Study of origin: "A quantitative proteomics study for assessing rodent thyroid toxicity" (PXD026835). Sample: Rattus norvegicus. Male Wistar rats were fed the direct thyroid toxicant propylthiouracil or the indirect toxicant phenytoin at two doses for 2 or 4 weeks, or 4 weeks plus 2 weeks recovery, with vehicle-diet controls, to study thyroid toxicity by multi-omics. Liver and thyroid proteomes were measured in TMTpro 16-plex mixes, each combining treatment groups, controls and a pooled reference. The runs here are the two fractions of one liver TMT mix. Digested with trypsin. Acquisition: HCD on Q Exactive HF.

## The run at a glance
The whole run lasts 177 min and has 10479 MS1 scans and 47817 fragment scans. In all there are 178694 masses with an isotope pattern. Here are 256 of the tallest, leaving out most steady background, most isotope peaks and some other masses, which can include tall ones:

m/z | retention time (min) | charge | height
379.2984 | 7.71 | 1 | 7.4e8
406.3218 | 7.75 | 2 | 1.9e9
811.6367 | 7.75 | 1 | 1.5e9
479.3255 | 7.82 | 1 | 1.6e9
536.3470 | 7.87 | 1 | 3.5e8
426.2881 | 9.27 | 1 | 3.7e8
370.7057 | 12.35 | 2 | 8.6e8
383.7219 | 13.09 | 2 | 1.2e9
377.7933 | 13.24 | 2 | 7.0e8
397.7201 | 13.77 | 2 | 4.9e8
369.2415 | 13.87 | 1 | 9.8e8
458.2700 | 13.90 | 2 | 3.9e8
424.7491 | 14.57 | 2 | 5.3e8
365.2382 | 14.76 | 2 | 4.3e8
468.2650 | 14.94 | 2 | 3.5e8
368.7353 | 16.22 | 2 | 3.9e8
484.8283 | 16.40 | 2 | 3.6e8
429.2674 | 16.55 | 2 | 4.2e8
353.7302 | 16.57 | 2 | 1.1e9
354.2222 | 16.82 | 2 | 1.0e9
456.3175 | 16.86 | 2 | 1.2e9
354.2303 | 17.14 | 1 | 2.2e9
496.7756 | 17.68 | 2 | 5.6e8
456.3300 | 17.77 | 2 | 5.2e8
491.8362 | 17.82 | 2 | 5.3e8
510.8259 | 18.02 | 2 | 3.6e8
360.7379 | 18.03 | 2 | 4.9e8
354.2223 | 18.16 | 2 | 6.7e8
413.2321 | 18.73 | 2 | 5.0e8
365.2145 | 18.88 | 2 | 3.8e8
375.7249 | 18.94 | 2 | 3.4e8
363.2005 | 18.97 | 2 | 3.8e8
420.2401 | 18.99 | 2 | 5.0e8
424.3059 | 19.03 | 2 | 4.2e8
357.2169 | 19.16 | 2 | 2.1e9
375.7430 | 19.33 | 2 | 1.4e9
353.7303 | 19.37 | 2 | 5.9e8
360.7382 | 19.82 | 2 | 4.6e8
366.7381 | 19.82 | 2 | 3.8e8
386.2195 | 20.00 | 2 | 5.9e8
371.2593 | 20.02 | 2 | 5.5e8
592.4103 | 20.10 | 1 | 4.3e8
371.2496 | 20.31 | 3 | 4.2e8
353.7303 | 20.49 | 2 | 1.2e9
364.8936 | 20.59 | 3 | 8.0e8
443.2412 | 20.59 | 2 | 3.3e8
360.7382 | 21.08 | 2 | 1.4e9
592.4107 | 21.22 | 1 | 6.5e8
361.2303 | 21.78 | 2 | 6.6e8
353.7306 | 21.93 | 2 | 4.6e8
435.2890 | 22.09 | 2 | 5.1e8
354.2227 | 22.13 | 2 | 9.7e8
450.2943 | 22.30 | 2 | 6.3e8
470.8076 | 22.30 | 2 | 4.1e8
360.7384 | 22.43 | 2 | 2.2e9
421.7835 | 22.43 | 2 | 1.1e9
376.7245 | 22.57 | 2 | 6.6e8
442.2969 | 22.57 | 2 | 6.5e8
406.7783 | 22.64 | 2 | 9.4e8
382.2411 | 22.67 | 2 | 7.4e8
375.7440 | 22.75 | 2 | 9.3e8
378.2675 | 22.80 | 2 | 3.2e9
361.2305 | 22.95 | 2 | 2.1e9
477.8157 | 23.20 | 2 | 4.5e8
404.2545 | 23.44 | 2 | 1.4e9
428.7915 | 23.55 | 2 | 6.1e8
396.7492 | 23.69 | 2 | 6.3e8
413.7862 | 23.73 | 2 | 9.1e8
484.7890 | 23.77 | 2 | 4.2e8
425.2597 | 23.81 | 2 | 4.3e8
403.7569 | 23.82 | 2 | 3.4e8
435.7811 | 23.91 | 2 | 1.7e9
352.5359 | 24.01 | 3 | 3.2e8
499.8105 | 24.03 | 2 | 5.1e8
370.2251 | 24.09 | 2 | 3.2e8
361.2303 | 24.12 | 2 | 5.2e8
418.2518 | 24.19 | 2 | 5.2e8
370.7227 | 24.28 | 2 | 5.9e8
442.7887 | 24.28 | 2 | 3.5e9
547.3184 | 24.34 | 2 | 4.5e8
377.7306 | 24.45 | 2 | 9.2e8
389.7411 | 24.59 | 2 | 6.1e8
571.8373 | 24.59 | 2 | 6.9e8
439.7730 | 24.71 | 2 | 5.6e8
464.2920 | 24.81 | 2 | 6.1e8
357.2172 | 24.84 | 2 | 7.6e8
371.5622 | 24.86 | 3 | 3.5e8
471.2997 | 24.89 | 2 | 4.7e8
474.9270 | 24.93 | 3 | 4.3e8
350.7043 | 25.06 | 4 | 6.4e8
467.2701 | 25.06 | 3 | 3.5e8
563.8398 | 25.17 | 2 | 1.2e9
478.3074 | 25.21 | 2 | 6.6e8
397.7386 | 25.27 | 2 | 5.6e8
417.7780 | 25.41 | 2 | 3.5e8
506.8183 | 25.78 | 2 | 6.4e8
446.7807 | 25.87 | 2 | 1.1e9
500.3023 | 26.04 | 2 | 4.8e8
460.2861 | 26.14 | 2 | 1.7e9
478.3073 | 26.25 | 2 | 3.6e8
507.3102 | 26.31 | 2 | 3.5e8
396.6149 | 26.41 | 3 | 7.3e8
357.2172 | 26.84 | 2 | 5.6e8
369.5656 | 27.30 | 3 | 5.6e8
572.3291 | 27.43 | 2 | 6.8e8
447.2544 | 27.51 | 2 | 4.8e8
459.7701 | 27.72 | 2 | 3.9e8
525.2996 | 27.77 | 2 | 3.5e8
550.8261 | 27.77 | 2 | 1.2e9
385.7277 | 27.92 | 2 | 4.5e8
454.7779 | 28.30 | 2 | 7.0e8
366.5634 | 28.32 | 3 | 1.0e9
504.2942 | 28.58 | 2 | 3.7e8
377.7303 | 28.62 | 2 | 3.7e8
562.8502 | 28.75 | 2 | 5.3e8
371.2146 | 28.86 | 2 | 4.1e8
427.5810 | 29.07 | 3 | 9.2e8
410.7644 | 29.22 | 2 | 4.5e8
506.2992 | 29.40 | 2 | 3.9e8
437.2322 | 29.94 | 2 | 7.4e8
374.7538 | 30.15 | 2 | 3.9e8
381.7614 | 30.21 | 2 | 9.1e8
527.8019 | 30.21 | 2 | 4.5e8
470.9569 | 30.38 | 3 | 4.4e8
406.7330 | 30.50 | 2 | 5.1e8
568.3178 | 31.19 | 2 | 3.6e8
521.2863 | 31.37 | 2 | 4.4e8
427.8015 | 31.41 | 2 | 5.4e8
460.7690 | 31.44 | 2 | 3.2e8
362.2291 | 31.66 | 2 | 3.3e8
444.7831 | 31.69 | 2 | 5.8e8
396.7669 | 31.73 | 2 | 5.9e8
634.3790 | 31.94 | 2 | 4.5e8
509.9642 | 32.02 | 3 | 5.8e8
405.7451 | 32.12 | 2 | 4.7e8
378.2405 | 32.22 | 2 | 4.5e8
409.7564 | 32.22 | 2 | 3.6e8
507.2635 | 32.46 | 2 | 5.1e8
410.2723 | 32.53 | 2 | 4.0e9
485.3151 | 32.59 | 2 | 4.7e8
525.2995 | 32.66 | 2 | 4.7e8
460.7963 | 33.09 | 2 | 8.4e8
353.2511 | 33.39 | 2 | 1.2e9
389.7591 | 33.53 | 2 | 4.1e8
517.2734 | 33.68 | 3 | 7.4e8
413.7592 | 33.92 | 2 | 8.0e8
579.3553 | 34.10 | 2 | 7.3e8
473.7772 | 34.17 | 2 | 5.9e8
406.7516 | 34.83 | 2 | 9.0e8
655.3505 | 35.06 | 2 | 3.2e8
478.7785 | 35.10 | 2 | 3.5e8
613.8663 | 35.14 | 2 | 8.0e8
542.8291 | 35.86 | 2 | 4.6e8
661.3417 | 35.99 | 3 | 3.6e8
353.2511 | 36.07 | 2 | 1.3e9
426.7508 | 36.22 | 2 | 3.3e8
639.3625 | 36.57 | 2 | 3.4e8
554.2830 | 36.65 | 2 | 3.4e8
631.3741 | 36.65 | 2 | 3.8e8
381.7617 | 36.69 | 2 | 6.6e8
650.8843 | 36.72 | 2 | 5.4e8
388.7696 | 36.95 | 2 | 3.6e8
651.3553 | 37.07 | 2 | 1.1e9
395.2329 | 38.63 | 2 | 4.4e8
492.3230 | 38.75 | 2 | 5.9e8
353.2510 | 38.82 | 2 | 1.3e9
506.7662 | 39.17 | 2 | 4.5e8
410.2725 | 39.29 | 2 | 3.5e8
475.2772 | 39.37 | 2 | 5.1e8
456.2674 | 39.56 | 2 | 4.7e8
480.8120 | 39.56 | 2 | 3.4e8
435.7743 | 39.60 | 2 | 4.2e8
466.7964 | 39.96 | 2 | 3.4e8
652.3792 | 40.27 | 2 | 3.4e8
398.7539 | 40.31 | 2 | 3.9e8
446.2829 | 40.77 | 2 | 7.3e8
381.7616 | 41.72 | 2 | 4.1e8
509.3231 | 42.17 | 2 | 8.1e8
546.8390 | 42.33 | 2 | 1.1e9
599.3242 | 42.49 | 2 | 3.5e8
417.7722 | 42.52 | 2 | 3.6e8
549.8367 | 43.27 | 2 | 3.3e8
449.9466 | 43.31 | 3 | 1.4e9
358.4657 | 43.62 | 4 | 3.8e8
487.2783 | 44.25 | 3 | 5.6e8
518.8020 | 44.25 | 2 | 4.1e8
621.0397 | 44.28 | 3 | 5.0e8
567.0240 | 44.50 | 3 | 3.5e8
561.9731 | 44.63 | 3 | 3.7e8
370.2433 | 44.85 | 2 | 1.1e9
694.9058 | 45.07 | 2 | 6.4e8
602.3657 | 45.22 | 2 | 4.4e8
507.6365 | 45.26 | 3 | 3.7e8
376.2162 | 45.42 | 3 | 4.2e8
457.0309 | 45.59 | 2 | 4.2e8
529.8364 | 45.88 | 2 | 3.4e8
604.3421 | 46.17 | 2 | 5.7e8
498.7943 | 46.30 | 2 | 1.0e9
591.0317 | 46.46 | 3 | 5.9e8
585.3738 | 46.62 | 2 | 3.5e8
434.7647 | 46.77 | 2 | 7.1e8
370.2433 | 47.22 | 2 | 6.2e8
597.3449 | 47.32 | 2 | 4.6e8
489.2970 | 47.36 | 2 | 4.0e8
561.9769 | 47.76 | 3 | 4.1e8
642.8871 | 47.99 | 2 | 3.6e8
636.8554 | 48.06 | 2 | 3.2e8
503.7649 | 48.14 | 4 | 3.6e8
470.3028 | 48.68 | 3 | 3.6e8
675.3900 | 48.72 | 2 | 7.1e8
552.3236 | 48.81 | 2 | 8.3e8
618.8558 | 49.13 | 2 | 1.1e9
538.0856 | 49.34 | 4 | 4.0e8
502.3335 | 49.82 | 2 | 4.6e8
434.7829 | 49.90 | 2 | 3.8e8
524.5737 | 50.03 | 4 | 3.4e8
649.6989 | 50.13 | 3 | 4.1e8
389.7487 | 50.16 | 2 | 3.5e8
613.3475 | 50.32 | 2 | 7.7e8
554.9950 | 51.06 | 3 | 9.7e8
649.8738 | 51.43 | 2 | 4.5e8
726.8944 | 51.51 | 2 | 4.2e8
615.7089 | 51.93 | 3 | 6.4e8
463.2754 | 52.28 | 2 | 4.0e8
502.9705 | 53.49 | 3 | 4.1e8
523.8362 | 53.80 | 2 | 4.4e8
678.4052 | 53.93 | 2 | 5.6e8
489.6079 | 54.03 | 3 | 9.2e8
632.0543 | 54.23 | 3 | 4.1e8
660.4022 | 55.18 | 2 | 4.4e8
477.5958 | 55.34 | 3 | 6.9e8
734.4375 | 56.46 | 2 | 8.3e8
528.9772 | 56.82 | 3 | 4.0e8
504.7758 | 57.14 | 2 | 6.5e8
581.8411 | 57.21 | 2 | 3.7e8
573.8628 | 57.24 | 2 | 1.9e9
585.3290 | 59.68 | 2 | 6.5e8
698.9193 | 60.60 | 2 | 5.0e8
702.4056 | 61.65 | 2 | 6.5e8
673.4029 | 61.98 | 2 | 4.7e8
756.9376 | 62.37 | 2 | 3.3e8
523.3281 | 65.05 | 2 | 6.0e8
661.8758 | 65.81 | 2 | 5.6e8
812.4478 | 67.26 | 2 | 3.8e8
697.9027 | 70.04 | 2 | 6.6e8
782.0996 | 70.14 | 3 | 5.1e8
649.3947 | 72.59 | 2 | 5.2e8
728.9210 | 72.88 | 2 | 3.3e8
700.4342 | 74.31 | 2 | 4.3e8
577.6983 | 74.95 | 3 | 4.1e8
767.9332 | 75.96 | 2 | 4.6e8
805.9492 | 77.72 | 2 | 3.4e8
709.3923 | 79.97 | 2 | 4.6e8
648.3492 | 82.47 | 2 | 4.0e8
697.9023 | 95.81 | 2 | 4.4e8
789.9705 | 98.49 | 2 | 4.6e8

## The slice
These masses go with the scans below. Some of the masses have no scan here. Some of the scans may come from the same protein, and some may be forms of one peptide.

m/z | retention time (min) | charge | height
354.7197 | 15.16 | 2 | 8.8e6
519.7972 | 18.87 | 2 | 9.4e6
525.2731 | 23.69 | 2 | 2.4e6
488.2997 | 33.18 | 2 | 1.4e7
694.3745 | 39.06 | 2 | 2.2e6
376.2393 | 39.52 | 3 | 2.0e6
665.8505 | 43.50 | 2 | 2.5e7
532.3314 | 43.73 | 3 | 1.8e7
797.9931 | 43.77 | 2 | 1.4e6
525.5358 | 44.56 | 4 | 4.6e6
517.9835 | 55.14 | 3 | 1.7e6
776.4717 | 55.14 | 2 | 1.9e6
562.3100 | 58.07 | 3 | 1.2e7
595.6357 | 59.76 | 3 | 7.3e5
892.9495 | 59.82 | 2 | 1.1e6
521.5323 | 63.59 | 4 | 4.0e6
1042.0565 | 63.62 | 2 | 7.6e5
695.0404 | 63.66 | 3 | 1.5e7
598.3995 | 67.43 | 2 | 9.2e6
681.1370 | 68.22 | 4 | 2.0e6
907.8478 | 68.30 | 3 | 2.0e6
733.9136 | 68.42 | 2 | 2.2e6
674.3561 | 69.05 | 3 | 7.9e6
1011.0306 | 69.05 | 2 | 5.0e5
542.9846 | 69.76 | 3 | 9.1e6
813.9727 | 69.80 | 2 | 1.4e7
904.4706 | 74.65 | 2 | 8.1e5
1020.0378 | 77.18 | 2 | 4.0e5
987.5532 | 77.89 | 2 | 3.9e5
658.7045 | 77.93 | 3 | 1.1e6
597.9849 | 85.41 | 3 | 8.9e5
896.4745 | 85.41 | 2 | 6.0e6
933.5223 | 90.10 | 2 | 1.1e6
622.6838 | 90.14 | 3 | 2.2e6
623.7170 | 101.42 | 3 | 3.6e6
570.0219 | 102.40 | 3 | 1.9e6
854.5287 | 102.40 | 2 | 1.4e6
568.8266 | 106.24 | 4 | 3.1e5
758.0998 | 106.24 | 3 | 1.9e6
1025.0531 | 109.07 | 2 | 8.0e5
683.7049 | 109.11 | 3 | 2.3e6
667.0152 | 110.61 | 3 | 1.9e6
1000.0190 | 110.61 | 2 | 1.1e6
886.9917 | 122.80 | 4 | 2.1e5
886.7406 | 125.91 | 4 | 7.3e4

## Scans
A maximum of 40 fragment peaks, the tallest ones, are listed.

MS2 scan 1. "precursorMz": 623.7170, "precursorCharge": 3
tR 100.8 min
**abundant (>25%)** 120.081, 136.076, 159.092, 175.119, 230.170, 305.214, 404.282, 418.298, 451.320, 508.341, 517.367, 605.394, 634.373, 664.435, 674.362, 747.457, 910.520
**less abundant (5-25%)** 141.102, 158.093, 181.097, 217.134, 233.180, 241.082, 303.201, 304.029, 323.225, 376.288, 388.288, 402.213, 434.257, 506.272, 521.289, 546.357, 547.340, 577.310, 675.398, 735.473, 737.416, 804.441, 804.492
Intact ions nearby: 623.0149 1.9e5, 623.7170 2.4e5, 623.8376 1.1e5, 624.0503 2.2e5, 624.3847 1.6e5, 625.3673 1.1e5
Top hit: (+304.21)-ESLIYLLQPGK(+304.21) (confidence 99%)
Peaks accounted for:
136.076: imm. Y
303.201: y3++
305.214: cleaved tag
434.257: b1
451.320: y1
508.341: y2
521.289: b2
605.394: y3
634.373: b3
747.457: b4
910.520: b5
Probable second peptide in the scan: (+304.21)-VLFASEEIPASPFR, 3+, precursor 623.01. Ions: y1 175.119, y4 506.272, b2 517.367, y5 577.310, b3 664.435, y6 674.362, b4 735.473

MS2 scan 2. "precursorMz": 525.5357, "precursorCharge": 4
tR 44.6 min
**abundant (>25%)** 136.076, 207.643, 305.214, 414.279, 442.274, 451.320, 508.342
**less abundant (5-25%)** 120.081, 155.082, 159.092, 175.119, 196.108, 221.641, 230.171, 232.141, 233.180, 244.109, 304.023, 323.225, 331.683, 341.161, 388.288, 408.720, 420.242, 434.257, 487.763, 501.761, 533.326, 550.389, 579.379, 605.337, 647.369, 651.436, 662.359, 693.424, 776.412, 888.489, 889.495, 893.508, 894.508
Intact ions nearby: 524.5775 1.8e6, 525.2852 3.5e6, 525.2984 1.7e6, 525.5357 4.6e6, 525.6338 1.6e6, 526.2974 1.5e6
Top hit: (+304.21)-HYGPGWVSM(+15.99)ANAGK(+304.21) (confidence 90%)
Peaks accounted for:
136.076: imm. Y
155.082: internal-GP
159.092: imm. W
221.641: b1++
244.109: internal-GW
305.214: cleaved tag
331.683: b3++
341.161: internal-PGW
408.720: b5++
414.279: a1
442.274: b1
451.320: y1
501.761: b6++
508.342: y2
579.379: y3
605.337: b2
662.359: b3
693.424: y4

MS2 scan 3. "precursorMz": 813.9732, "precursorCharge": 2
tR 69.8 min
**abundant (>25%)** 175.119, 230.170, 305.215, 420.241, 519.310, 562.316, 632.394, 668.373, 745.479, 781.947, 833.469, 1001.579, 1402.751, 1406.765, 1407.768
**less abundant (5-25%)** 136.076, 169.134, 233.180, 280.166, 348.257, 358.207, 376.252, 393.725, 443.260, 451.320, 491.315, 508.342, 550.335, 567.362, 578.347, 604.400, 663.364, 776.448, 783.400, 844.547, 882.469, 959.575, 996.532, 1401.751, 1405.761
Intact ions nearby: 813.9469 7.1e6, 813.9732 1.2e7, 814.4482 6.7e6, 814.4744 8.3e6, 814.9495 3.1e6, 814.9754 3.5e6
Top hit: (+304.21)-DVIIVDC(+57.02)GK(+304.21) (confidence 99%)
Peaks accounted for:
305.215: cleaved tag
420.241: b1
451.320: y1
491.315: a2
508.342: y2
519.310: b2
604.400: a3
632.394: b3
668.373: y3
745.479: b4
783.400: y4
844.547: b5
882.469: y5
959.575: b6
Probable second peptide in the scan: (+304.21)-AADTIGYPVM(+15.99)IR, 2+, precursor 813.95. Ions: y1 175.119, b3 562.316, b4 663.364, b5 776.448, b6 833.469, b7 996.532

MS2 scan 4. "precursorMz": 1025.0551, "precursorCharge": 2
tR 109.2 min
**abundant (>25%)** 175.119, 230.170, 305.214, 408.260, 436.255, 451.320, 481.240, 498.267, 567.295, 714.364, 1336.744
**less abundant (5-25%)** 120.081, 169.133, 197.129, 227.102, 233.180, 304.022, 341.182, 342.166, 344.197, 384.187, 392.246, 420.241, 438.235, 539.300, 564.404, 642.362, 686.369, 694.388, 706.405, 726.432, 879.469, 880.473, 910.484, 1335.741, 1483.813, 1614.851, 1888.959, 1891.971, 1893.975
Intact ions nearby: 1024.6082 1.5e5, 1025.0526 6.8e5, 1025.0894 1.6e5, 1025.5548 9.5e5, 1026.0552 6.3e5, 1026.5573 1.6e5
Top hit: (+304.21)-MMFPVFLGQPVPPER (confidence 99%)
Peaks accounted for:
120.081: imm. F
169.133: internal-PV-CO
175.119: y1
197.129: internal-PV
227.102: internal-PE
305.214: cleaved tag
344.197: internal-FPV
384.187: y3-NH3
408.260: a1
436.255: b1
481.240: y4-NH3
498.267: y4
539.300: a2
567.295: b2
642.362: internal-PVFLGQ
686.369: a3
694.388: y6
714.364: b3
879.469: y8
910.484: b5
1335.741: y12

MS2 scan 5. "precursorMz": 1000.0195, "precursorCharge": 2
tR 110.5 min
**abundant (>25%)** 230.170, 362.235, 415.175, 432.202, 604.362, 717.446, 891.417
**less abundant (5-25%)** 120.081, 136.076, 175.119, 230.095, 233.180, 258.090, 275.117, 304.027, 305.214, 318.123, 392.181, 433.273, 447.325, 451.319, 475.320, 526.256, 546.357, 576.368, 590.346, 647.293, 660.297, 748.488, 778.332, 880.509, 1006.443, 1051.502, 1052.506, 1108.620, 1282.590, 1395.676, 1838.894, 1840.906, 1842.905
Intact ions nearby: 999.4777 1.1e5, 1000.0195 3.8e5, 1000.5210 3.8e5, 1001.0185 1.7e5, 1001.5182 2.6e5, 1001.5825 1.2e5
Top hit: (+304.21)-GLELYLDLMSQPC(+57.02)R (confidence 99%)
Peaks accounted for:
136.076: imm. Y
175.119: y1
230.095: internal-PC(+57.02)-CO
258.090: internal-PC(+57.02)
305.214: cleaved tag
318.123: y2-NH3
362.235: b1
392.181: internal-YLD
415.175: y3-NH3
432.202: y3
447.325: a2
475.320: b2
576.368: a3
604.362: b3
647.293: y5
717.446: b4
778.332: y6
880.509: b5
891.417: y7
1006.443: y8
1108.620: b7
1282.590: y10
1395.676: y11

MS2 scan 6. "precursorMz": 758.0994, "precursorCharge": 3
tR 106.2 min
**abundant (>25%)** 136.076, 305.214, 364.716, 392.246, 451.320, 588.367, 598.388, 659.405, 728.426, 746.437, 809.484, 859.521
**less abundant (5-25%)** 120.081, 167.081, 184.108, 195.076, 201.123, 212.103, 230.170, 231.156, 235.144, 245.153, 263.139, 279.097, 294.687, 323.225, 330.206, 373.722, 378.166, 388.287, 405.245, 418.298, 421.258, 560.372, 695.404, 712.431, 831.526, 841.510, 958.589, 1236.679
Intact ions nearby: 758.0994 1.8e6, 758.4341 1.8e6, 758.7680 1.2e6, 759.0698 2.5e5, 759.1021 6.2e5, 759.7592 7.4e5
Top hit: (+304.21)-SPVASIVYDLNPNFK(+304.21) (confidence 99%)
Peaks accounted for:
120.081: imm. F
136.076: imm. Y
184.108: internal-NP-CO
201.123: internal-SI
212.103: internal-NP
235.144: internal-VY-CO
263.139: internal-VY
279.097: internal-YD
305.214: cleaved tag
378.166: internal-VYD
392.246: b1
405.245: y4++
451.320: y1
560.372: a3
588.367: b3
598.388: y2
659.405: b4
695.404: y3-NH3
712.431: y3
728.426: b5-H2O
746.437: b5
809.484: y4
831.526: a6
841.510: b6-H2O
859.521: b6
958.589: b7
1236.679: b9

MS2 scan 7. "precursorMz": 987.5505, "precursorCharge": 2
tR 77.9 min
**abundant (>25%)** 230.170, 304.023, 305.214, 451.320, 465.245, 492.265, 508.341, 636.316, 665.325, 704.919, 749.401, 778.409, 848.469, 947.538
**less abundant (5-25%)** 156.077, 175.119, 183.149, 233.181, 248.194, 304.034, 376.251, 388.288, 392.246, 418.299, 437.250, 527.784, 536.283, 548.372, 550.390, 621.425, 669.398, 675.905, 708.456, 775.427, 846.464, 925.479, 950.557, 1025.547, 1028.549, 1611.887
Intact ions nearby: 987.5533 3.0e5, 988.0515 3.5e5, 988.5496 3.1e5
Top hit: (+304.21)-C(+57.02)AEIFVGGQSIGK(+304.21) (confidence 99%)
Peaks accounted for:
305.214: cleaved tag
437.250: a1
451.320: y1
465.245: b1
508.341: y2
536.283: b2
621.425: y3
665.325: b3
708.456: y4
778.409: b4
925.479: b5
950.557: y7

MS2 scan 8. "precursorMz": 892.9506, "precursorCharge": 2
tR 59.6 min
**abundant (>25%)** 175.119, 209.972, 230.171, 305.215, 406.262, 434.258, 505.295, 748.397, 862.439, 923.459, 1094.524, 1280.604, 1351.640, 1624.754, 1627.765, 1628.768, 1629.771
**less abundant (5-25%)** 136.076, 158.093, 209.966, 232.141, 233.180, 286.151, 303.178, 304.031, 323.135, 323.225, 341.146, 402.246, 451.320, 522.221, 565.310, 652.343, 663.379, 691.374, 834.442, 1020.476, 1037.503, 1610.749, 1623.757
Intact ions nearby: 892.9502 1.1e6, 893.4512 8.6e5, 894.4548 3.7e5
Top hit: (+304.21)-EAWGNPSSSYVAGR (confidence 99%)
Peaks accounted for:
136.076: imm. Y
158.093: y1-NH3
175.119: y1
232.141: y2
286.151: y3-NH3
303.178: y3
305.215: cleaved tag
402.246: y4
406.262: a1
434.258: b1
505.295: b2
522.221: internal-PSSSY
565.310: y5
652.343: y6
663.379: a3
691.374: b3
748.397: b4
834.442: a5
862.439: b5
923.459: y9
1020.476: y10-NH3
1037.503: y10
1094.524: y11
1280.604: y12
1351.640: y13

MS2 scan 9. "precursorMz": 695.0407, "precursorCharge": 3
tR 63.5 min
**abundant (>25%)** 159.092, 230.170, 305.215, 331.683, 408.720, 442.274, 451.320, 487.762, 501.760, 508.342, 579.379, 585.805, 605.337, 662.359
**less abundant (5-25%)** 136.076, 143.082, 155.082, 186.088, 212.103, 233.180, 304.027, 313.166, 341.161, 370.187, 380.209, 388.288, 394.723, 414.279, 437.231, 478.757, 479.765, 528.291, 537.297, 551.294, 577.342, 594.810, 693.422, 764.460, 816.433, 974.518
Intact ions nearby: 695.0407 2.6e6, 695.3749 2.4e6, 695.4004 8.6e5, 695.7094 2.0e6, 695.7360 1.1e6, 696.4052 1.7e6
Compared with scan 2, the neutral mass is about 16.01 Da lighter. Recurring here: that scan's b3, b3++, b5++, b6++, y1, y2, y3 and y4.
Top hit: (+304.21)-HYGPGWVSMANAGK(+304.21) (confidence 99%)
Peaks accounted for:
136.076: imm. Y
155.082: internal-GP
159.092: imm. W
186.088: internal-AN
212.103: internal-GPG
305.215: cleaved tag
331.683: b3++
341.161: internal-PGW
380.209: b4++
408.720: b5++
414.279: a1
442.274: b1
451.320: y1
501.760: b6++
508.342: y2
551.294: b7++
577.342: a2
579.379: y3
585.805: b8-H2O++
594.810: b8++
605.337: b2
662.359: b3
693.422: y4
764.460: y5
816.433: b5

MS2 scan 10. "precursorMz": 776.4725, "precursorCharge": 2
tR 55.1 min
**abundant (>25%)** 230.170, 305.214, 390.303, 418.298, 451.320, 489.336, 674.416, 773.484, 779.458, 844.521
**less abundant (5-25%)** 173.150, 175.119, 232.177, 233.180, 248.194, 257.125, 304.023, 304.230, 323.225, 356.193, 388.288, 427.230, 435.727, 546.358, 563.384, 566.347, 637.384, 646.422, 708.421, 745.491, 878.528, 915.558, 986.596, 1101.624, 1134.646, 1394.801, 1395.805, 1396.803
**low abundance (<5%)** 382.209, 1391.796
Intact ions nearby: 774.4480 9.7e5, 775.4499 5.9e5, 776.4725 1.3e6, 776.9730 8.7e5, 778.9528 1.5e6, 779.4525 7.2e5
Top hit: (+304.21)-IAGQVAAAN(+0.98)K(+304.21) (confidence 99%)
Peaks accounted for:
257.125: internal-AGQ
305.214: cleaved tag
356.193: internal-AGQV
390.303: a1
418.298: b1
451.320: y1
489.336: b2
546.358: b3
566.347: y2
637.384: y3
646.422: a4
674.416: b4
708.421: y4
745.491: a5
773.484: b5
779.458: y5
844.521: b6
878.528: y6
915.558: b7
986.596: b8
1101.624: b9
1134.646: y9

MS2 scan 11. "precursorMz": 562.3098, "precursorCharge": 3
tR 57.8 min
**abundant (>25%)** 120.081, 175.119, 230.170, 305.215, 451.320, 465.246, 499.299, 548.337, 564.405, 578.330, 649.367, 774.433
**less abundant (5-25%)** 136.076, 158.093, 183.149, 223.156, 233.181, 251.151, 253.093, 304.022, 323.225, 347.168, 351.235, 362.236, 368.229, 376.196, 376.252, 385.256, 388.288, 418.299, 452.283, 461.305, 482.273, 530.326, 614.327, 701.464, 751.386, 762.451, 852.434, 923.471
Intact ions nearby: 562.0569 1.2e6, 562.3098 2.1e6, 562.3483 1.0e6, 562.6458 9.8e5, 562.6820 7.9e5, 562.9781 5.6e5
Top hit: (+304.21)-C(+57.02)LALATHDNPLR (confidence 99%)
Peaks accounted for:
158.093: y1-NH3
175.119: y1
253.093: internal-HD
305.215: cleaved tag
368.229: y3-NH3
376.196: y6++
385.256: y3
465.246: b1
482.273: y4-NH3
499.299: y4
578.330: b2
614.327: y5
649.367: b3
751.386: y6
762.451: b4
852.434: y7
923.471: y8

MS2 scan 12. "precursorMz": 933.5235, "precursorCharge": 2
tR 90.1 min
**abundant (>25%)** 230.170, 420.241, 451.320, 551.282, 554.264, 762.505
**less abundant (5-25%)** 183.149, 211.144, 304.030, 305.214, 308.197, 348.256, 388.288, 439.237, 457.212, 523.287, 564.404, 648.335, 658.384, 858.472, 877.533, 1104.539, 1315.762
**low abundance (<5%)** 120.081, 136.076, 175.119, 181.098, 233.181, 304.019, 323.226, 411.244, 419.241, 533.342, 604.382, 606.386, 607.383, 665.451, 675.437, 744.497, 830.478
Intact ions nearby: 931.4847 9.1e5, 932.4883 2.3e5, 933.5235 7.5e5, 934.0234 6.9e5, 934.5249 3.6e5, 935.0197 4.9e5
Top hit: (+304.21)-DMPPLMDPTLK(+304.21) (confidence 99%)
Peaks accounted for:
183.149: internal-PL-CO
211.144: internal-PL
305.214: cleaved tag
308.197: internal-PPL
420.241: b1
439.237: internal-MPPL
451.320: y1
457.212: internal-PLMD
523.287: a2
551.282: b2
554.264: internal-PPLMD
564.404: y2
648.335: b3
658.384: y9++
665.451: y3
744.497: y4-H2O
762.505: y4
830.478: a5
858.472: b5
877.533: y5
1104.539: b7
1315.762: y9

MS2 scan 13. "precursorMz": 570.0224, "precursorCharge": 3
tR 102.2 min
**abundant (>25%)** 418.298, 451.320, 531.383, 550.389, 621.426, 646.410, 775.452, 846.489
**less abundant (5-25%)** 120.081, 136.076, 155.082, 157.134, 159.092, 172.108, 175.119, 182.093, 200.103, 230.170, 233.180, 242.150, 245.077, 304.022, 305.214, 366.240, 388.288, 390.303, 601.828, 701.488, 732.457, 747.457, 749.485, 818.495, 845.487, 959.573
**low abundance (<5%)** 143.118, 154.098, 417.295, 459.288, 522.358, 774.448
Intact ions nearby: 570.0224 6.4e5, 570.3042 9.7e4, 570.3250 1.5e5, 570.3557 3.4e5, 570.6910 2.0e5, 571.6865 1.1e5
Top hit: (+304.21)-LLDEAIQAVK(+304.21) (confidence 99%)
Peaks accounted for:
172.108: internal-QA-CO
200.103: internal-QA
242.150: internal-IQ
245.077: internal-DE
305.214: cleaved tag
390.303: a1
418.298: b1
451.320: y1
531.383: b2
550.389: y2
621.426: y3
646.410: b3
732.457: y4-NH3
747.457: a4
749.485: y4
775.452: b4
818.495: a5
846.489: b5
959.573: b6

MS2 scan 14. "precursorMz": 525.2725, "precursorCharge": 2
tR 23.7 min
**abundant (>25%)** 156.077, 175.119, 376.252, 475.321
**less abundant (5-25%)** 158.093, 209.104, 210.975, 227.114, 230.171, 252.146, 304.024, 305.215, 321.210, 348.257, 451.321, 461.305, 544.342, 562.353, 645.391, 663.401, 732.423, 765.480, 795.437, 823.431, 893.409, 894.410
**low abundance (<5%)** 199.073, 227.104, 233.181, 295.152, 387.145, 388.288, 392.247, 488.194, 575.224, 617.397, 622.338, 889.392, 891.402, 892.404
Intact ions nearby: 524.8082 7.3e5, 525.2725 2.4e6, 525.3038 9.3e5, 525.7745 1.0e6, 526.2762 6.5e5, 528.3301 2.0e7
Top hit: (+304.21)-AVSTC(+57.02)AH (confidence 99%)
Peaks accounted for:
156.077: y1
209.104: y2-H2O
227.114: y2
305.215: cleaved tag
348.257: a1
376.252: b1
387.145: y3
475.321: b2
488.194: y4
544.342: b3-H2O
562.353: b3
575.224: y5
645.391: b4-H2O
663.401: b4
795.437: a5
823.431: b5

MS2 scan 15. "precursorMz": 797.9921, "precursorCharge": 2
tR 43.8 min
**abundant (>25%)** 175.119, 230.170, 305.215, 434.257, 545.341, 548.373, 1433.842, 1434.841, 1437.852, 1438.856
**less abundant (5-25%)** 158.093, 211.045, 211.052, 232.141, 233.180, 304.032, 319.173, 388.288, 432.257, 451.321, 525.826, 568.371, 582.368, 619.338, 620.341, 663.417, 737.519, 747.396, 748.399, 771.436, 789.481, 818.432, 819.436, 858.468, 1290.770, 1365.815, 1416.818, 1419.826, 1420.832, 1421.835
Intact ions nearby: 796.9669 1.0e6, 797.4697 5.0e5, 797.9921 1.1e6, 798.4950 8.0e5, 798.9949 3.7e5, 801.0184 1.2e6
Top hit: (+304.21)-K(+304.21)SPEIISGR (confidence 99%)
Peaks accounted for:
158.093: y1-NH3
175.119: y1
232.141: y2
305.215: cleaved tag
319.173: y3
432.257: y4
525.826: b4++
545.341: y5
582.368: b5++
737.519: b1
771.436: y7
789.481: parent-NH3++
858.468: y8

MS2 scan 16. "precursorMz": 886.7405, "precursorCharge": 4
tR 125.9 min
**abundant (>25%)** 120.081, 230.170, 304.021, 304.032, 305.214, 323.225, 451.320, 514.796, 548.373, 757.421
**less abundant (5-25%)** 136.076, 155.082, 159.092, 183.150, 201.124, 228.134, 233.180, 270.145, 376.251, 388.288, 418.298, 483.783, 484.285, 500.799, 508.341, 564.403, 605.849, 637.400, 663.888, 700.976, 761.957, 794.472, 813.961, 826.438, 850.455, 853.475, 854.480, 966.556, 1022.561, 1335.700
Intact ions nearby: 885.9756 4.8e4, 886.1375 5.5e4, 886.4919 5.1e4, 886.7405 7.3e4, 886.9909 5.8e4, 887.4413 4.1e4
Top hit: (+304.21)-AFLTGPHISVADLVAITELMHPVSAGC(+57.02)K(+304.21) isolated at M+1 (confidence 90%)
Peaks accounted for:
120.081: imm. F
305.214: cleaved tag
376.251: b1
451.320: y1
514.796: b7++
605.849: b9-H2O++
757.421: b12++
794.472: b5
813.961: b13++
826.438: y5
1022.561: y7

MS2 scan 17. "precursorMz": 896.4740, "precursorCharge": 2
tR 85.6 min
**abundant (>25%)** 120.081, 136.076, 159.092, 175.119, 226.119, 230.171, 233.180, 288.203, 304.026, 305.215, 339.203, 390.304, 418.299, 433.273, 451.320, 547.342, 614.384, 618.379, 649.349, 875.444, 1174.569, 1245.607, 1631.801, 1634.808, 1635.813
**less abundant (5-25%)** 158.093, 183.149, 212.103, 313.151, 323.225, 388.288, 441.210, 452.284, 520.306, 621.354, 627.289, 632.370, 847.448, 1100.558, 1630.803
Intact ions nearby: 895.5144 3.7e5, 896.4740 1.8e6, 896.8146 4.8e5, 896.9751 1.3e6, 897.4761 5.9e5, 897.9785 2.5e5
Top hit: (+304.21)-LEAPSQQWMELR (confidence 90%)
Peaks accounted for:
158.093: y1-NH3
159.092: imm. W
175.119: y1
288.203: y2
305.215: cleaved tag
313.151: internal-PSQ
390.304: a1
418.299: b1
441.210: internal-PSQQ
547.342: b2
618.379: b3
627.289: internal-PSQQW
1174.569: y9
1245.607: y10

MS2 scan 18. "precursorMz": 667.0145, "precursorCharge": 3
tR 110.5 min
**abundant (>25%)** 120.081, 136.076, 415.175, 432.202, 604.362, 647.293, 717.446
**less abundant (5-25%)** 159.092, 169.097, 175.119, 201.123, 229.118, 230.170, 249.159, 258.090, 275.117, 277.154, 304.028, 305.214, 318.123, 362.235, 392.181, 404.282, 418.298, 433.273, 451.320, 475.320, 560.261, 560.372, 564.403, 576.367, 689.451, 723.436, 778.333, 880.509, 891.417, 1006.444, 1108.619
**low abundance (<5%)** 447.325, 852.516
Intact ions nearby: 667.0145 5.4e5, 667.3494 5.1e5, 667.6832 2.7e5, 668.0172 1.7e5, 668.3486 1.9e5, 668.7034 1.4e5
Same neutral mass as scan 5, in a different charge state and at about the same time. The peaks in common include that scan's b5, b7, y1, y3, y5, y6, y7 and y8.
Top hit: (+304.21)-GLELYLDLMSQPC(+57.02)R (confidence 99%)
Peaks accounted for:
136.076: imm. Y
175.119: y1
201.123: internal-LD-CO
229.118: internal-LD
249.159: internal-LY-CO
258.090: internal-PC(+57.02)
277.154: internal-LY
305.214: cleaved tag
318.123: y2-NH3
362.235: b1
392.181: internal-YLD
415.175: y3-NH3
432.202: y3
447.325: a2
475.320: b2
560.261: y4
576.367: a3
604.362: b3
647.293: y5
689.451: a4
717.446: b4
778.333: y6
852.516: a5
880.509: b5
891.417: y7
1006.444: y8
1108.619: b7

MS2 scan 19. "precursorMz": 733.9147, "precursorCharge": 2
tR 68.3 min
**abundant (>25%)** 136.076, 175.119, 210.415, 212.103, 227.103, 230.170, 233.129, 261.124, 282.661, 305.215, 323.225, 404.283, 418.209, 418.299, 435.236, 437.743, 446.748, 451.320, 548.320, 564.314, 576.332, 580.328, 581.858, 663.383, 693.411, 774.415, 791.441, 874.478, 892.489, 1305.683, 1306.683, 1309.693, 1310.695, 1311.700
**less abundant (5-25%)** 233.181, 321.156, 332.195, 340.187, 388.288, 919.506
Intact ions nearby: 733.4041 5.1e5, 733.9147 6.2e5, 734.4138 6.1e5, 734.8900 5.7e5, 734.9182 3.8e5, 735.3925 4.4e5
Top hit: (+304.21)-SSTLPELPYR (confidence 99%)
Peaks accounted for:
136.076: imm. Y
175.119: y1
305.215: cleaved tag
321.156: y2-NH3
340.187: internal-LPE
418.209: y3-NH3
435.236: y3
548.320: y4
580.328: b3
693.411: b4
774.415: y6
919.506: b6

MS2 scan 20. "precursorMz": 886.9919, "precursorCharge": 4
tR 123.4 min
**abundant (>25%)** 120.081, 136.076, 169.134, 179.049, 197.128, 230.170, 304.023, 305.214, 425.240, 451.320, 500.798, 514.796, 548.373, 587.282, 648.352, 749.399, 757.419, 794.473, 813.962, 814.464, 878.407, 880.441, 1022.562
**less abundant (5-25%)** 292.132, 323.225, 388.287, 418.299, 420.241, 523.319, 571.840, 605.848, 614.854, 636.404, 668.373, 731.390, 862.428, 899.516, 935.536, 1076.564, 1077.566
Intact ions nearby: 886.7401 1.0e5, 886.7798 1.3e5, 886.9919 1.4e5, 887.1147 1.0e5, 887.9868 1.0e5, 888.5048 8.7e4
Top hit: (+304.21)-AFLTGPHISVADLVAITELMHPVSAGC(+57.02)K(+304.21) isolated at M+2 (confidence 90%)
Peaks accounted for:
120.081: imm. F
305.214: cleaved tag
451.320: y1
514.796: b7++
523.319: b2
605.848: b9-H2O++
614.854: b9++
636.404: b3
668.373: y3
757.419: b12++
794.473: b5
813.962: b13++
814.464: b13++ M+1
1022.562: y7

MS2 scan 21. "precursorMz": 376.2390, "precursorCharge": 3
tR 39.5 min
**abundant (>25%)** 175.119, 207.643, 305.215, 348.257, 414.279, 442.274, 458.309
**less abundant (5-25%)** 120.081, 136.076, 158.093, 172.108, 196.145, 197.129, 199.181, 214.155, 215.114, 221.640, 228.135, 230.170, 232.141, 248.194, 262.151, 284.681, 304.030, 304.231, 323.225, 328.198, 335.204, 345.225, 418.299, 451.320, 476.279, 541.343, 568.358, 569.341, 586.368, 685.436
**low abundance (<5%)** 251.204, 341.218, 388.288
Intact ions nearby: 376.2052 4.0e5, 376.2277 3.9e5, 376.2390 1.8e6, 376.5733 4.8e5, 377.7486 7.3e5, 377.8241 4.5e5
Top hit: (+304.21)-HVQLLGR (confidence 99%)
Peaks accounted for:
158.093: y1-NH3
175.119: y1
215.114: y2-NH3
221.640: b1++
228.135: internal-VQ
232.141: y2
305.215: cleaved tag
328.198: y3-NH3
335.204: b3++
341.218: internal-VQL
345.225: y3
414.279: a1
442.274: b1
458.309: y4
541.343: b2
569.341: y5-NH3
586.368: y5
685.436: y6

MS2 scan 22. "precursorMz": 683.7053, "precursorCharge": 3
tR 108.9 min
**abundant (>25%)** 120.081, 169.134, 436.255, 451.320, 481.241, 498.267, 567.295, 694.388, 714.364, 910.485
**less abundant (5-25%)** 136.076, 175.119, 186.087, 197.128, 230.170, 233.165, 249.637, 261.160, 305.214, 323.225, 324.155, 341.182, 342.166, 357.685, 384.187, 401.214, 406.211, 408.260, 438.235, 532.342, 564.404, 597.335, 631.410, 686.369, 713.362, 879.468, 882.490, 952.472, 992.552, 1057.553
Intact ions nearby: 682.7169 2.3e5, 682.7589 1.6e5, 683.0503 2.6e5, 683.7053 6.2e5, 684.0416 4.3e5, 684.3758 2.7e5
The same neutral mass as scan 4, in a different charge state and at about the same time. Shared peaks include scan 4's b1, b2, b3, b5, y1, y4, y6 and y8.
Top hit: (+304.21)-MMFPVFLGQPVPPER (confidence 99%)
Peaks accounted for:
120.081: imm. F
169.134: internal-PV-CO
175.119: y1
186.087: internal-GQ
197.128: internal-PV
233.165: internal-FL-CO
249.637: y4++
261.160: internal-FL
305.214: cleaved tag
324.155: internal-PPE
384.187: y3-NH3
401.214: y3
408.260: a1
436.255: b1
481.241: y4-NH3
498.267: y4
567.295: b2
597.335: y5
686.369: a3
694.388: y6
714.364: b3
879.468: y8
882.490: a5
910.485: b5
992.552: y9
1057.553: b6

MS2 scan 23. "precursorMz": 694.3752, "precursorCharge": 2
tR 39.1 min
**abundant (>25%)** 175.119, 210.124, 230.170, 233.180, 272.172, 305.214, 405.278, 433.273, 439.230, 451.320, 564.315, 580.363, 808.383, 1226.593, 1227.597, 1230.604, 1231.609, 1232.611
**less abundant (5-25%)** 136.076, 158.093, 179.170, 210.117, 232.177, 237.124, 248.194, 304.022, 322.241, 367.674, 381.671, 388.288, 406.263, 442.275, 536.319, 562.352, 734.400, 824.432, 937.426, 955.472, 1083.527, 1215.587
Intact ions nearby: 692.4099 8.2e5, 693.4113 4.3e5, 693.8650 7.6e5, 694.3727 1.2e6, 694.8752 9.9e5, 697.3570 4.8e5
Top hit: no peptide assigned

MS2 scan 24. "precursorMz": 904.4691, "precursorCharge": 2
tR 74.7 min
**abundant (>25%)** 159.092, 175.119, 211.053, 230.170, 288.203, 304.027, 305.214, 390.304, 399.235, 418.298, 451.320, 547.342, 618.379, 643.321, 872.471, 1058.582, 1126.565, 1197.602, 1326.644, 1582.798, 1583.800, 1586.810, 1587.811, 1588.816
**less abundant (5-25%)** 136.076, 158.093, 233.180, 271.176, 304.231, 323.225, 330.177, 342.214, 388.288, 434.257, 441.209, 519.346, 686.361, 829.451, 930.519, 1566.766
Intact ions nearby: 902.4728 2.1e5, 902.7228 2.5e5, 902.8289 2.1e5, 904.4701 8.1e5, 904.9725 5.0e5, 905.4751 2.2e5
Compared with scan 17, this peptide measures about 15.99 Da heavier. Shared peaks include that scan's b1, b2, b3, y1 and y2.
Top hit: (+304.21)-LEAPSQQWM(+15.99)ELR (confidence 98%)
Peaks accounted for:
158.093: y1-NH3
159.092: imm. W
175.119: y1
271.176: y2-NH3
288.203: y2
305.214: cleaved tag
390.304: a1
399.235: y3-H2O
418.298: b1
441.209: internal-PSQQ
519.346: a2
547.342: b2
618.379: b3
686.361: y5-CH4SO
872.471: parent-CH4SO++
930.519: b6
1058.582: b7
1126.565: y9-CH4SO
1197.602: y10-CH4SO
1326.644: y11-CH4SO

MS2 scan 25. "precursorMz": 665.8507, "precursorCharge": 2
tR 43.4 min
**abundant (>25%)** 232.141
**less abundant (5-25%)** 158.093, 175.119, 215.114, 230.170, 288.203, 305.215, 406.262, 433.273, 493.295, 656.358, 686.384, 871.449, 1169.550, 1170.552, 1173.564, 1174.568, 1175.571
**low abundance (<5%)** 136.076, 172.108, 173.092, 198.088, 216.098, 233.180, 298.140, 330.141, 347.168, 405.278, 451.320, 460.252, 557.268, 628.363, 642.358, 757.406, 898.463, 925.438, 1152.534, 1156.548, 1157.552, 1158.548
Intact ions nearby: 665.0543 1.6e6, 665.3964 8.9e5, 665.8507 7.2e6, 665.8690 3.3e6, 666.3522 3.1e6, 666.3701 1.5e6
Top hit: (+304.21)-TSYTNLDGR (confidence 99%)
Peaks accounted for:
136.076: imm. Y
158.093: y1-NH3
175.119: y1
198.088: internal-TN-H2O
215.114: y2-NH3
216.098: internal-TN
232.141: y2
305.215: cleaved tag
330.141: y3-NH3
347.168: y3
406.262: b1
460.252: y4
493.295: b2
557.268: y5-NH3
628.363: a3
656.358: b3
757.406: b4
871.449: b5
925.438: y8

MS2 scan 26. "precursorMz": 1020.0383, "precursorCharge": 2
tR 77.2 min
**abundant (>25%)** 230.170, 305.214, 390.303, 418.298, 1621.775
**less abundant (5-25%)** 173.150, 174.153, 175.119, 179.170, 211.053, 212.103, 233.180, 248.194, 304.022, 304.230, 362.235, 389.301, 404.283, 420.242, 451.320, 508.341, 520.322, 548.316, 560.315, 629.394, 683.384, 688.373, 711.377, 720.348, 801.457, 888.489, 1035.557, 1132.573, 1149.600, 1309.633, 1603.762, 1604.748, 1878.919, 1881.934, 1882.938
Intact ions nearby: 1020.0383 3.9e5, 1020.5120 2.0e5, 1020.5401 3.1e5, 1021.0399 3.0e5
Top hit: (+304.21)-LPNTC(+57.02)NFSIQGSQLR (confidence 99%)
Peaks accounted for:
175.119: y1
212.103: internal-PN
305.214: cleaved tag
390.303: a1
418.298: b1
560.315: y5
629.394: b3
688.373: y6
801.457: y7
888.489: y8
1035.557: y9
1132.573: y10-NH3
1149.600: y10
1309.633: y11
1603.762: y14-H2O
1604.748: y14-NH3
1621.775: y14

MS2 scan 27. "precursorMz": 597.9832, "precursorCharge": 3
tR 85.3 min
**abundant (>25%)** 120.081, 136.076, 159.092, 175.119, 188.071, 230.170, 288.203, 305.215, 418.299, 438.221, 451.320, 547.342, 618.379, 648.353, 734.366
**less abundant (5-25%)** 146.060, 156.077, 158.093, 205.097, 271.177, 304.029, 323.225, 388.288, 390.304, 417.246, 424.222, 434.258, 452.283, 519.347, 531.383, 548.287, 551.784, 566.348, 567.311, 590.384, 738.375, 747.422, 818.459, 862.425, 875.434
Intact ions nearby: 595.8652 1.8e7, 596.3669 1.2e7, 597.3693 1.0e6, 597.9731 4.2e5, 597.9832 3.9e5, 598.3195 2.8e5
The same neutral mass as scan 17, in a different charge state and at about the same time. The peaks in common include scan 17's b1, b2, b3, y1 and y2.
Top hit: (+304.21)-LEAPSQQWMELR (confidence 99%)
Peaks accounted for:
158.093: y1-NH3
159.092: imm. W
175.119: y1
271.177: y2-NH3
288.203: y2
305.215: cleaved tag
390.304: a1
417.246: y3
418.299: b1
519.347: a2
547.342: b2
548.287: y4
590.384: a3
618.379: b3
734.366: y5
862.425: y6

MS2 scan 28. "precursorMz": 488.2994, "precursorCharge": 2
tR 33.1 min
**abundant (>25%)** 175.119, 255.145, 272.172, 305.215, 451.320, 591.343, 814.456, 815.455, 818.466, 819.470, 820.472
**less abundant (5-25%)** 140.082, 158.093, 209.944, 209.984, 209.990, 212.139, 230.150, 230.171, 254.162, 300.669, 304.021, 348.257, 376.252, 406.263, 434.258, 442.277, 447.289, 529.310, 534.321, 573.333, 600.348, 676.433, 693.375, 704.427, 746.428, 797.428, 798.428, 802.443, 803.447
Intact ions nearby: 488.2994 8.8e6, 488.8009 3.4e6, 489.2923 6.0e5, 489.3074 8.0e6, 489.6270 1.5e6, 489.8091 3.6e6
Top hit: (+304.21)-AASGLPR (confidence 99%)
Peaks accounted for:
158.093: y1-NH3
175.119: y1
254.162: y2-H2O
255.145: y2-NH3
272.172: y2
305.215: cleaved tag
348.257: a1
376.252: b1
442.277: y4
447.289: b2
529.310: y5
534.321: b3
573.333: b4-H2O
591.343: b4
600.348: y6
676.433: a5
704.427: b5

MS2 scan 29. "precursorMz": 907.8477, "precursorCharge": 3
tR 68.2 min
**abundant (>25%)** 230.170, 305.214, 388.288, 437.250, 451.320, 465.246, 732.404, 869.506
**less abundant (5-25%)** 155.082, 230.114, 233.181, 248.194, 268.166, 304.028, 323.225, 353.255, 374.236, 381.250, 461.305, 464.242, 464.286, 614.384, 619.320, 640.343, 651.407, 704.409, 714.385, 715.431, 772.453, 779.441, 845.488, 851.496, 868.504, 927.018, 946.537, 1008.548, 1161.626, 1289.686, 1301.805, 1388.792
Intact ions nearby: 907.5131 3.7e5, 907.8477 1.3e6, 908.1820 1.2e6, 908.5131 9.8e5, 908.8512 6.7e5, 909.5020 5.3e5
Top hit: (+304.21)-C(+57.02)PGLLTQSQMK(+304.21)PGTYK(+304.21) (confidence 99%)
Peaks accounted for:
155.082: internal-PG
230.114: internal-TQ
268.166: internal-PGL
305.214: cleaved tag
381.250: internal-PGLL
437.250: a1
451.320: y1
465.246: b1
614.384: y2
619.320: b3
651.407: y6++
704.409: a4
715.431: y3
732.404: b4
772.453: y4
779.441: internal-SQMK(+304.21)
845.488: b5
851.496: y5-H2O
869.506: y5
927.018: b11++
946.537: b6
1161.626: b8
1289.686: b9
1301.805: y6

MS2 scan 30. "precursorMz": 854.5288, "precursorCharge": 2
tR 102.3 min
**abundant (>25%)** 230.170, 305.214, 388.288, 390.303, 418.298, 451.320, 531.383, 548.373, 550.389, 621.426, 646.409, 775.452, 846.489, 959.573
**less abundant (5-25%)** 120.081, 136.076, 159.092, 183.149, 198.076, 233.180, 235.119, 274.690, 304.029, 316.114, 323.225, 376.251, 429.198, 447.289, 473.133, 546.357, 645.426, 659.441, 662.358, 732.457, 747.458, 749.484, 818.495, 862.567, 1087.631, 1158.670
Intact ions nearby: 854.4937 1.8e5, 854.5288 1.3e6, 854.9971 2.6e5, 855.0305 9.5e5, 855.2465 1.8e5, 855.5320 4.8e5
Same neutral mass as scan 13, in a different charge state and at about the same time. Recurring here: scan 13's b3, b4, b5, b6, y1, y2, y3 and y4.
Top hit: (+304.21)-LLDEAIQAVK(+304.21) (confidence 99%)
Peaks accounted for:
305.214: cleaved tag
316.114: internal-DEA
390.303: a1
418.298: b1
429.198: internal-LDEA
451.320: y1
531.383: b2
550.389: y2
621.426: y3
646.409: b3
732.457: y4-NH3
747.458: a4
749.484: y4
775.452: b4
818.495: a5
846.489: b5
862.567: y5
959.573: b6
1087.631: b7
1158.670: b8

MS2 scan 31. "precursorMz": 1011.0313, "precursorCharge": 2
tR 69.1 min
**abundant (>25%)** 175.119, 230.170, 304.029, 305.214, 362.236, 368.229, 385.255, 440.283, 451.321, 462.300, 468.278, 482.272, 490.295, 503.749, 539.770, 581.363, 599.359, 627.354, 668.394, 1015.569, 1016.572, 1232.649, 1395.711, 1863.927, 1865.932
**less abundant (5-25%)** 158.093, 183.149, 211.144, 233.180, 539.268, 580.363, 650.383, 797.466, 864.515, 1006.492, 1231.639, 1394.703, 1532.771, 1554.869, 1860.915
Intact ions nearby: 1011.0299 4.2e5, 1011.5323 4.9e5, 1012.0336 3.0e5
Top hit: (+304.21)-GQHYTDAFAQVNPLR (confidence 99%)
Peaks accounted for:
158.093: y1-NH3
175.119: y1
183.149: internal-PL-CO
211.144: internal-PL
305.214: cleaved tag
362.236: b1
368.229: y3-NH3
385.255: y3
462.300: a2
482.272: y4-NH3
490.295: b2
539.268: b7++
599.359: a3
627.354: b3
797.466: y7
1006.492: b6
1015.569: y9
1016.572: y9 M+1
1231.639: y11
1394.703: y12

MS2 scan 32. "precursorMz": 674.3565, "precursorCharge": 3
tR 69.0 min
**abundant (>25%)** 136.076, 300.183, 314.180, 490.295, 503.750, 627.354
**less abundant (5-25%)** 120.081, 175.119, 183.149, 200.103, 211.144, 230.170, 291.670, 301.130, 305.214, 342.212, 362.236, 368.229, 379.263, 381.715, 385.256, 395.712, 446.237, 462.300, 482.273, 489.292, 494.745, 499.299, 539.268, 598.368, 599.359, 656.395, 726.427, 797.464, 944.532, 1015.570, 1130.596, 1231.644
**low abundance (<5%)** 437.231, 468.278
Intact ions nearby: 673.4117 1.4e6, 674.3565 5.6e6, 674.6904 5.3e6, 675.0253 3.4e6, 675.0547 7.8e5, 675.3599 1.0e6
Same neutral mass as scan 31, in a different charge state and at about the same time. Recurring here: that scan's b2, b3, b7++, y1, y3, y7, y9 and y11.
Top hit: (+304.21)-GQHYTDAFAQVNPLR (confidence 99%)
Peaks accounted for:
120.081: imm. F
136.076: imm. Y
175.119: y1
183.149: internal-PL-CO
200.103: internal-AQ
211.144: internal-PL
301.130: internal-HY
305.214: cleaved tag
314.180: b3++
362.236: b1
368.229: y3-NH3
385.256: y3
395.712: b4++
437.231: b5-H2O++
446.237: b5++
462.300: a2
482.273: y4-NH3
490.295: b2
494.745: b6-H2O++
499.299: y4
503.750: b6++
539.268: b7++
598.368: y5
599.359: a3
627.354: b3
726.427: y6
797.464: y7
944.532: y8
1015.570: y9
1130.596: y10
1231.644: y11

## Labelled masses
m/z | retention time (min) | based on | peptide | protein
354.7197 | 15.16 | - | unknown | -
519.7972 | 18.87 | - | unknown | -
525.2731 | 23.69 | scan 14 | (+304.21)-AVSTC(+57.02)AH | Vps35
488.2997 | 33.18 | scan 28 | (+304.21)-AASGLPR | Scly
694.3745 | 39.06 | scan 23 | unknown | -
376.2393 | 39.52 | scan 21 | (+304.21)-HVQLLGR | Cyfip1
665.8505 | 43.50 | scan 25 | (+304.21)-TSYTNLDGR | 5-hydroxyisourate hydrolase (A6HXK1)
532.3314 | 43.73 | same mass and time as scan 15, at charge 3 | (+304.21)-K(+304.21)SPEIISGR | Mpc1
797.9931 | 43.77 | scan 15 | (+304.21)-K(+304.21)SPEIISGR | Mpc1
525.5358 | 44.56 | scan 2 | (+304.21)-HYGPGWVSM(+15.99)ANAGK(+304.21) | Ppib
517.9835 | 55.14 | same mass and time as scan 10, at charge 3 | (+304.21)-IAGQVAAAN(+0.98)K(+304.21) | Rps19
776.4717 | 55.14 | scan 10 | (+304.21)-IAGQVAAAN(+0.98)K(+304.21) | Rps19
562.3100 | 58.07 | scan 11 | (+304.21)-C(+57.02)LALATHDNPLR | Atp2a2
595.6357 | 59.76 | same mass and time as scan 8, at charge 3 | (+304.21)-EAWGNPSSSYVAGR | Scly
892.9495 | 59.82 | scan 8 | (+304.21)-EAWGNPSSSYVAGR | Scly
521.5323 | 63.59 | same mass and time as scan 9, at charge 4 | (+304.21)-HYGPGWVSMANAGK(+304.21) | Ppib
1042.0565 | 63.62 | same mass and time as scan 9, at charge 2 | (+304.21)-HYGPGWVSMANAGK(+304.21) | Ppib
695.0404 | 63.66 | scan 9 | (+304.21)-HYGPGWVSMANAGK(+304.21) | Ppib
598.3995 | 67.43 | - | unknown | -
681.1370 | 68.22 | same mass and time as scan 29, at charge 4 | (+304.21)-C(+57.02)PGLLTQSQMK(+304.21)PGTYK(+304.21) | 5-hydroxyisourate hydrolase (A6HXK1)
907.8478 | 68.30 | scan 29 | (+304.21)-C(+57.02)PGLLTQSQMK(+304.21)PGTYK(+304.21) | 5-hydroxyisourate hydrolase (A6HXK1)
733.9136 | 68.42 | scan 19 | (+304.21)-SSTLPELPYR | Farsb
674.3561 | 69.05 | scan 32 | (+304.21)-GQHYTDAFAQVNPLR | Gstt3
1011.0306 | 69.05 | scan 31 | (+304.21)-GQHYTDAFAQVNPLR | Gstt3
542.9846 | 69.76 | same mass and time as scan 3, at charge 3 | (+304.21)-DVIIVDC(+57.02)GK(+304.21) | Ppib
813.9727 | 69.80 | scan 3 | (+304.21)-DVIIVDC(+57.02)GK(+304.21) | Ppib
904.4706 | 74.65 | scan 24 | (+304.21)-LEAPSQQWM(+15.99)ELR | 5-hydroxyisourate hydrolase (A6HXK1)
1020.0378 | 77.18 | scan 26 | (+304.21)-LPNTC(+57.02)NFSIQGSQLR | Scly
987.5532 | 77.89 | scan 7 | (+304.21)-C(+57.02)AEIFVGGQSIGK(+304.21) | Farsb
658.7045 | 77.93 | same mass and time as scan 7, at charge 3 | (+304.21)-C(+57.02)AEIFVGGQSIGK(+304.21) | Farsb
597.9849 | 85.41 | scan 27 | (+304.21)-LEAPSQQWMELR | 5-hydroxyisourate hydrolase (A6HXK1)
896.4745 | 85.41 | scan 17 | (+304.21)-LEAPSQQWMELR | 5-hydroxyisourate hydrolase (A6HXK1)
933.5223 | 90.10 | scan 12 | (+304.21)-DMPPLMDPTLK(+304.21) | Gstt3
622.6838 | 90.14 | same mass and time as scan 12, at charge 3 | (+304.21)-DMPPLMDPTLK(+304.21) | Gstt3
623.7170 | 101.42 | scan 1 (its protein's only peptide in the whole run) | (+304.21)-ESLIYLLQPGK(+304.21) | Tpk1 (rests on one peptide)
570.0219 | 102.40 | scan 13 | (+304.21)-LLDEAIQAVK(+304.21) | Vps35
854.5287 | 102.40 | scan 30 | (+304.21)-LLDEAIQAVK(+304.21) | Vps35
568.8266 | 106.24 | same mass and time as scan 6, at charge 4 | (+304.21)-SPVASIVYDLNPNFK(+304.21) | Nars1
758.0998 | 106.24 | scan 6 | (+304.21)-SPVASIVYDLNPNFK(+304.21) | Nars1
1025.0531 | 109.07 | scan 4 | (+304.21)-MMFPVFLGQPVPPER | Gstt3
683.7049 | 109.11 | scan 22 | (+304.21)-MMFPVFLGQPVPPER | Gstt3
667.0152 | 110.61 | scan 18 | (+304.21)-GLELYLDLMSQPC(+57.02)R | Gstt3
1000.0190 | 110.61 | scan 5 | (+304.21)-GLELYLDLMSQPC(+57.02)R | Gstt3
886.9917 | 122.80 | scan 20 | (+304.21)-AFLTGPHISVADLVAITELMHPVSAGC(+57.02)K(+304.21) isolated at M+2 | Gstt3
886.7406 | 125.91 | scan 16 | (+304.21)-AFLTGPHISVADLVAITELMHPVSAGC(+57.02)K(+304.21) isolated at M+1 | Gstt3

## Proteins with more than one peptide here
- Scans 2, 3 and 9: 2 peptides of Peptidyl-prolyl cis-trans isomerase B (Ppib, P24368). These scans cover residues 132-145 and 196-204 of its 216 residues.
- Scans 4, 5, 12, 16, 18, 20, 22, 31 and 32: 5 peptides of glutathione transferase (Gstt3, A0A8I6GKZ0). These scans cover residues 59-72, 95-109, 175-189, 213-240 and 276-286 of its 298 residues.
- Scans 7 and 19: 2 peptides of Phenylalanine--tRNA ligase beta subunit (Farsb, Q68FT7). These scans cover residues 296-305 and 548-560 of its 589 residues.
- Scans 8, 26 and 28: 3 peptides of Selenocysteine lyase (Scly, Q68FT9). These scans cover residues 44-57, 209-215 and 342-356 of its 432 residues.
- Scans 13, 14 and 30: 2 peptides of Vacuolar protein sorting-associated protein 35 (Vps35, A0A8I6AI89). These scans cover residues 15-24 and 669-675 of its 796 residues.
- Scans 17, 24, 25, 27 and 29: 3 peptides of 5-hydroxyisourate hydrolase (RGD1309350_predicted, A6HXK1). These scans cover residues 72-108 of its 159 residues.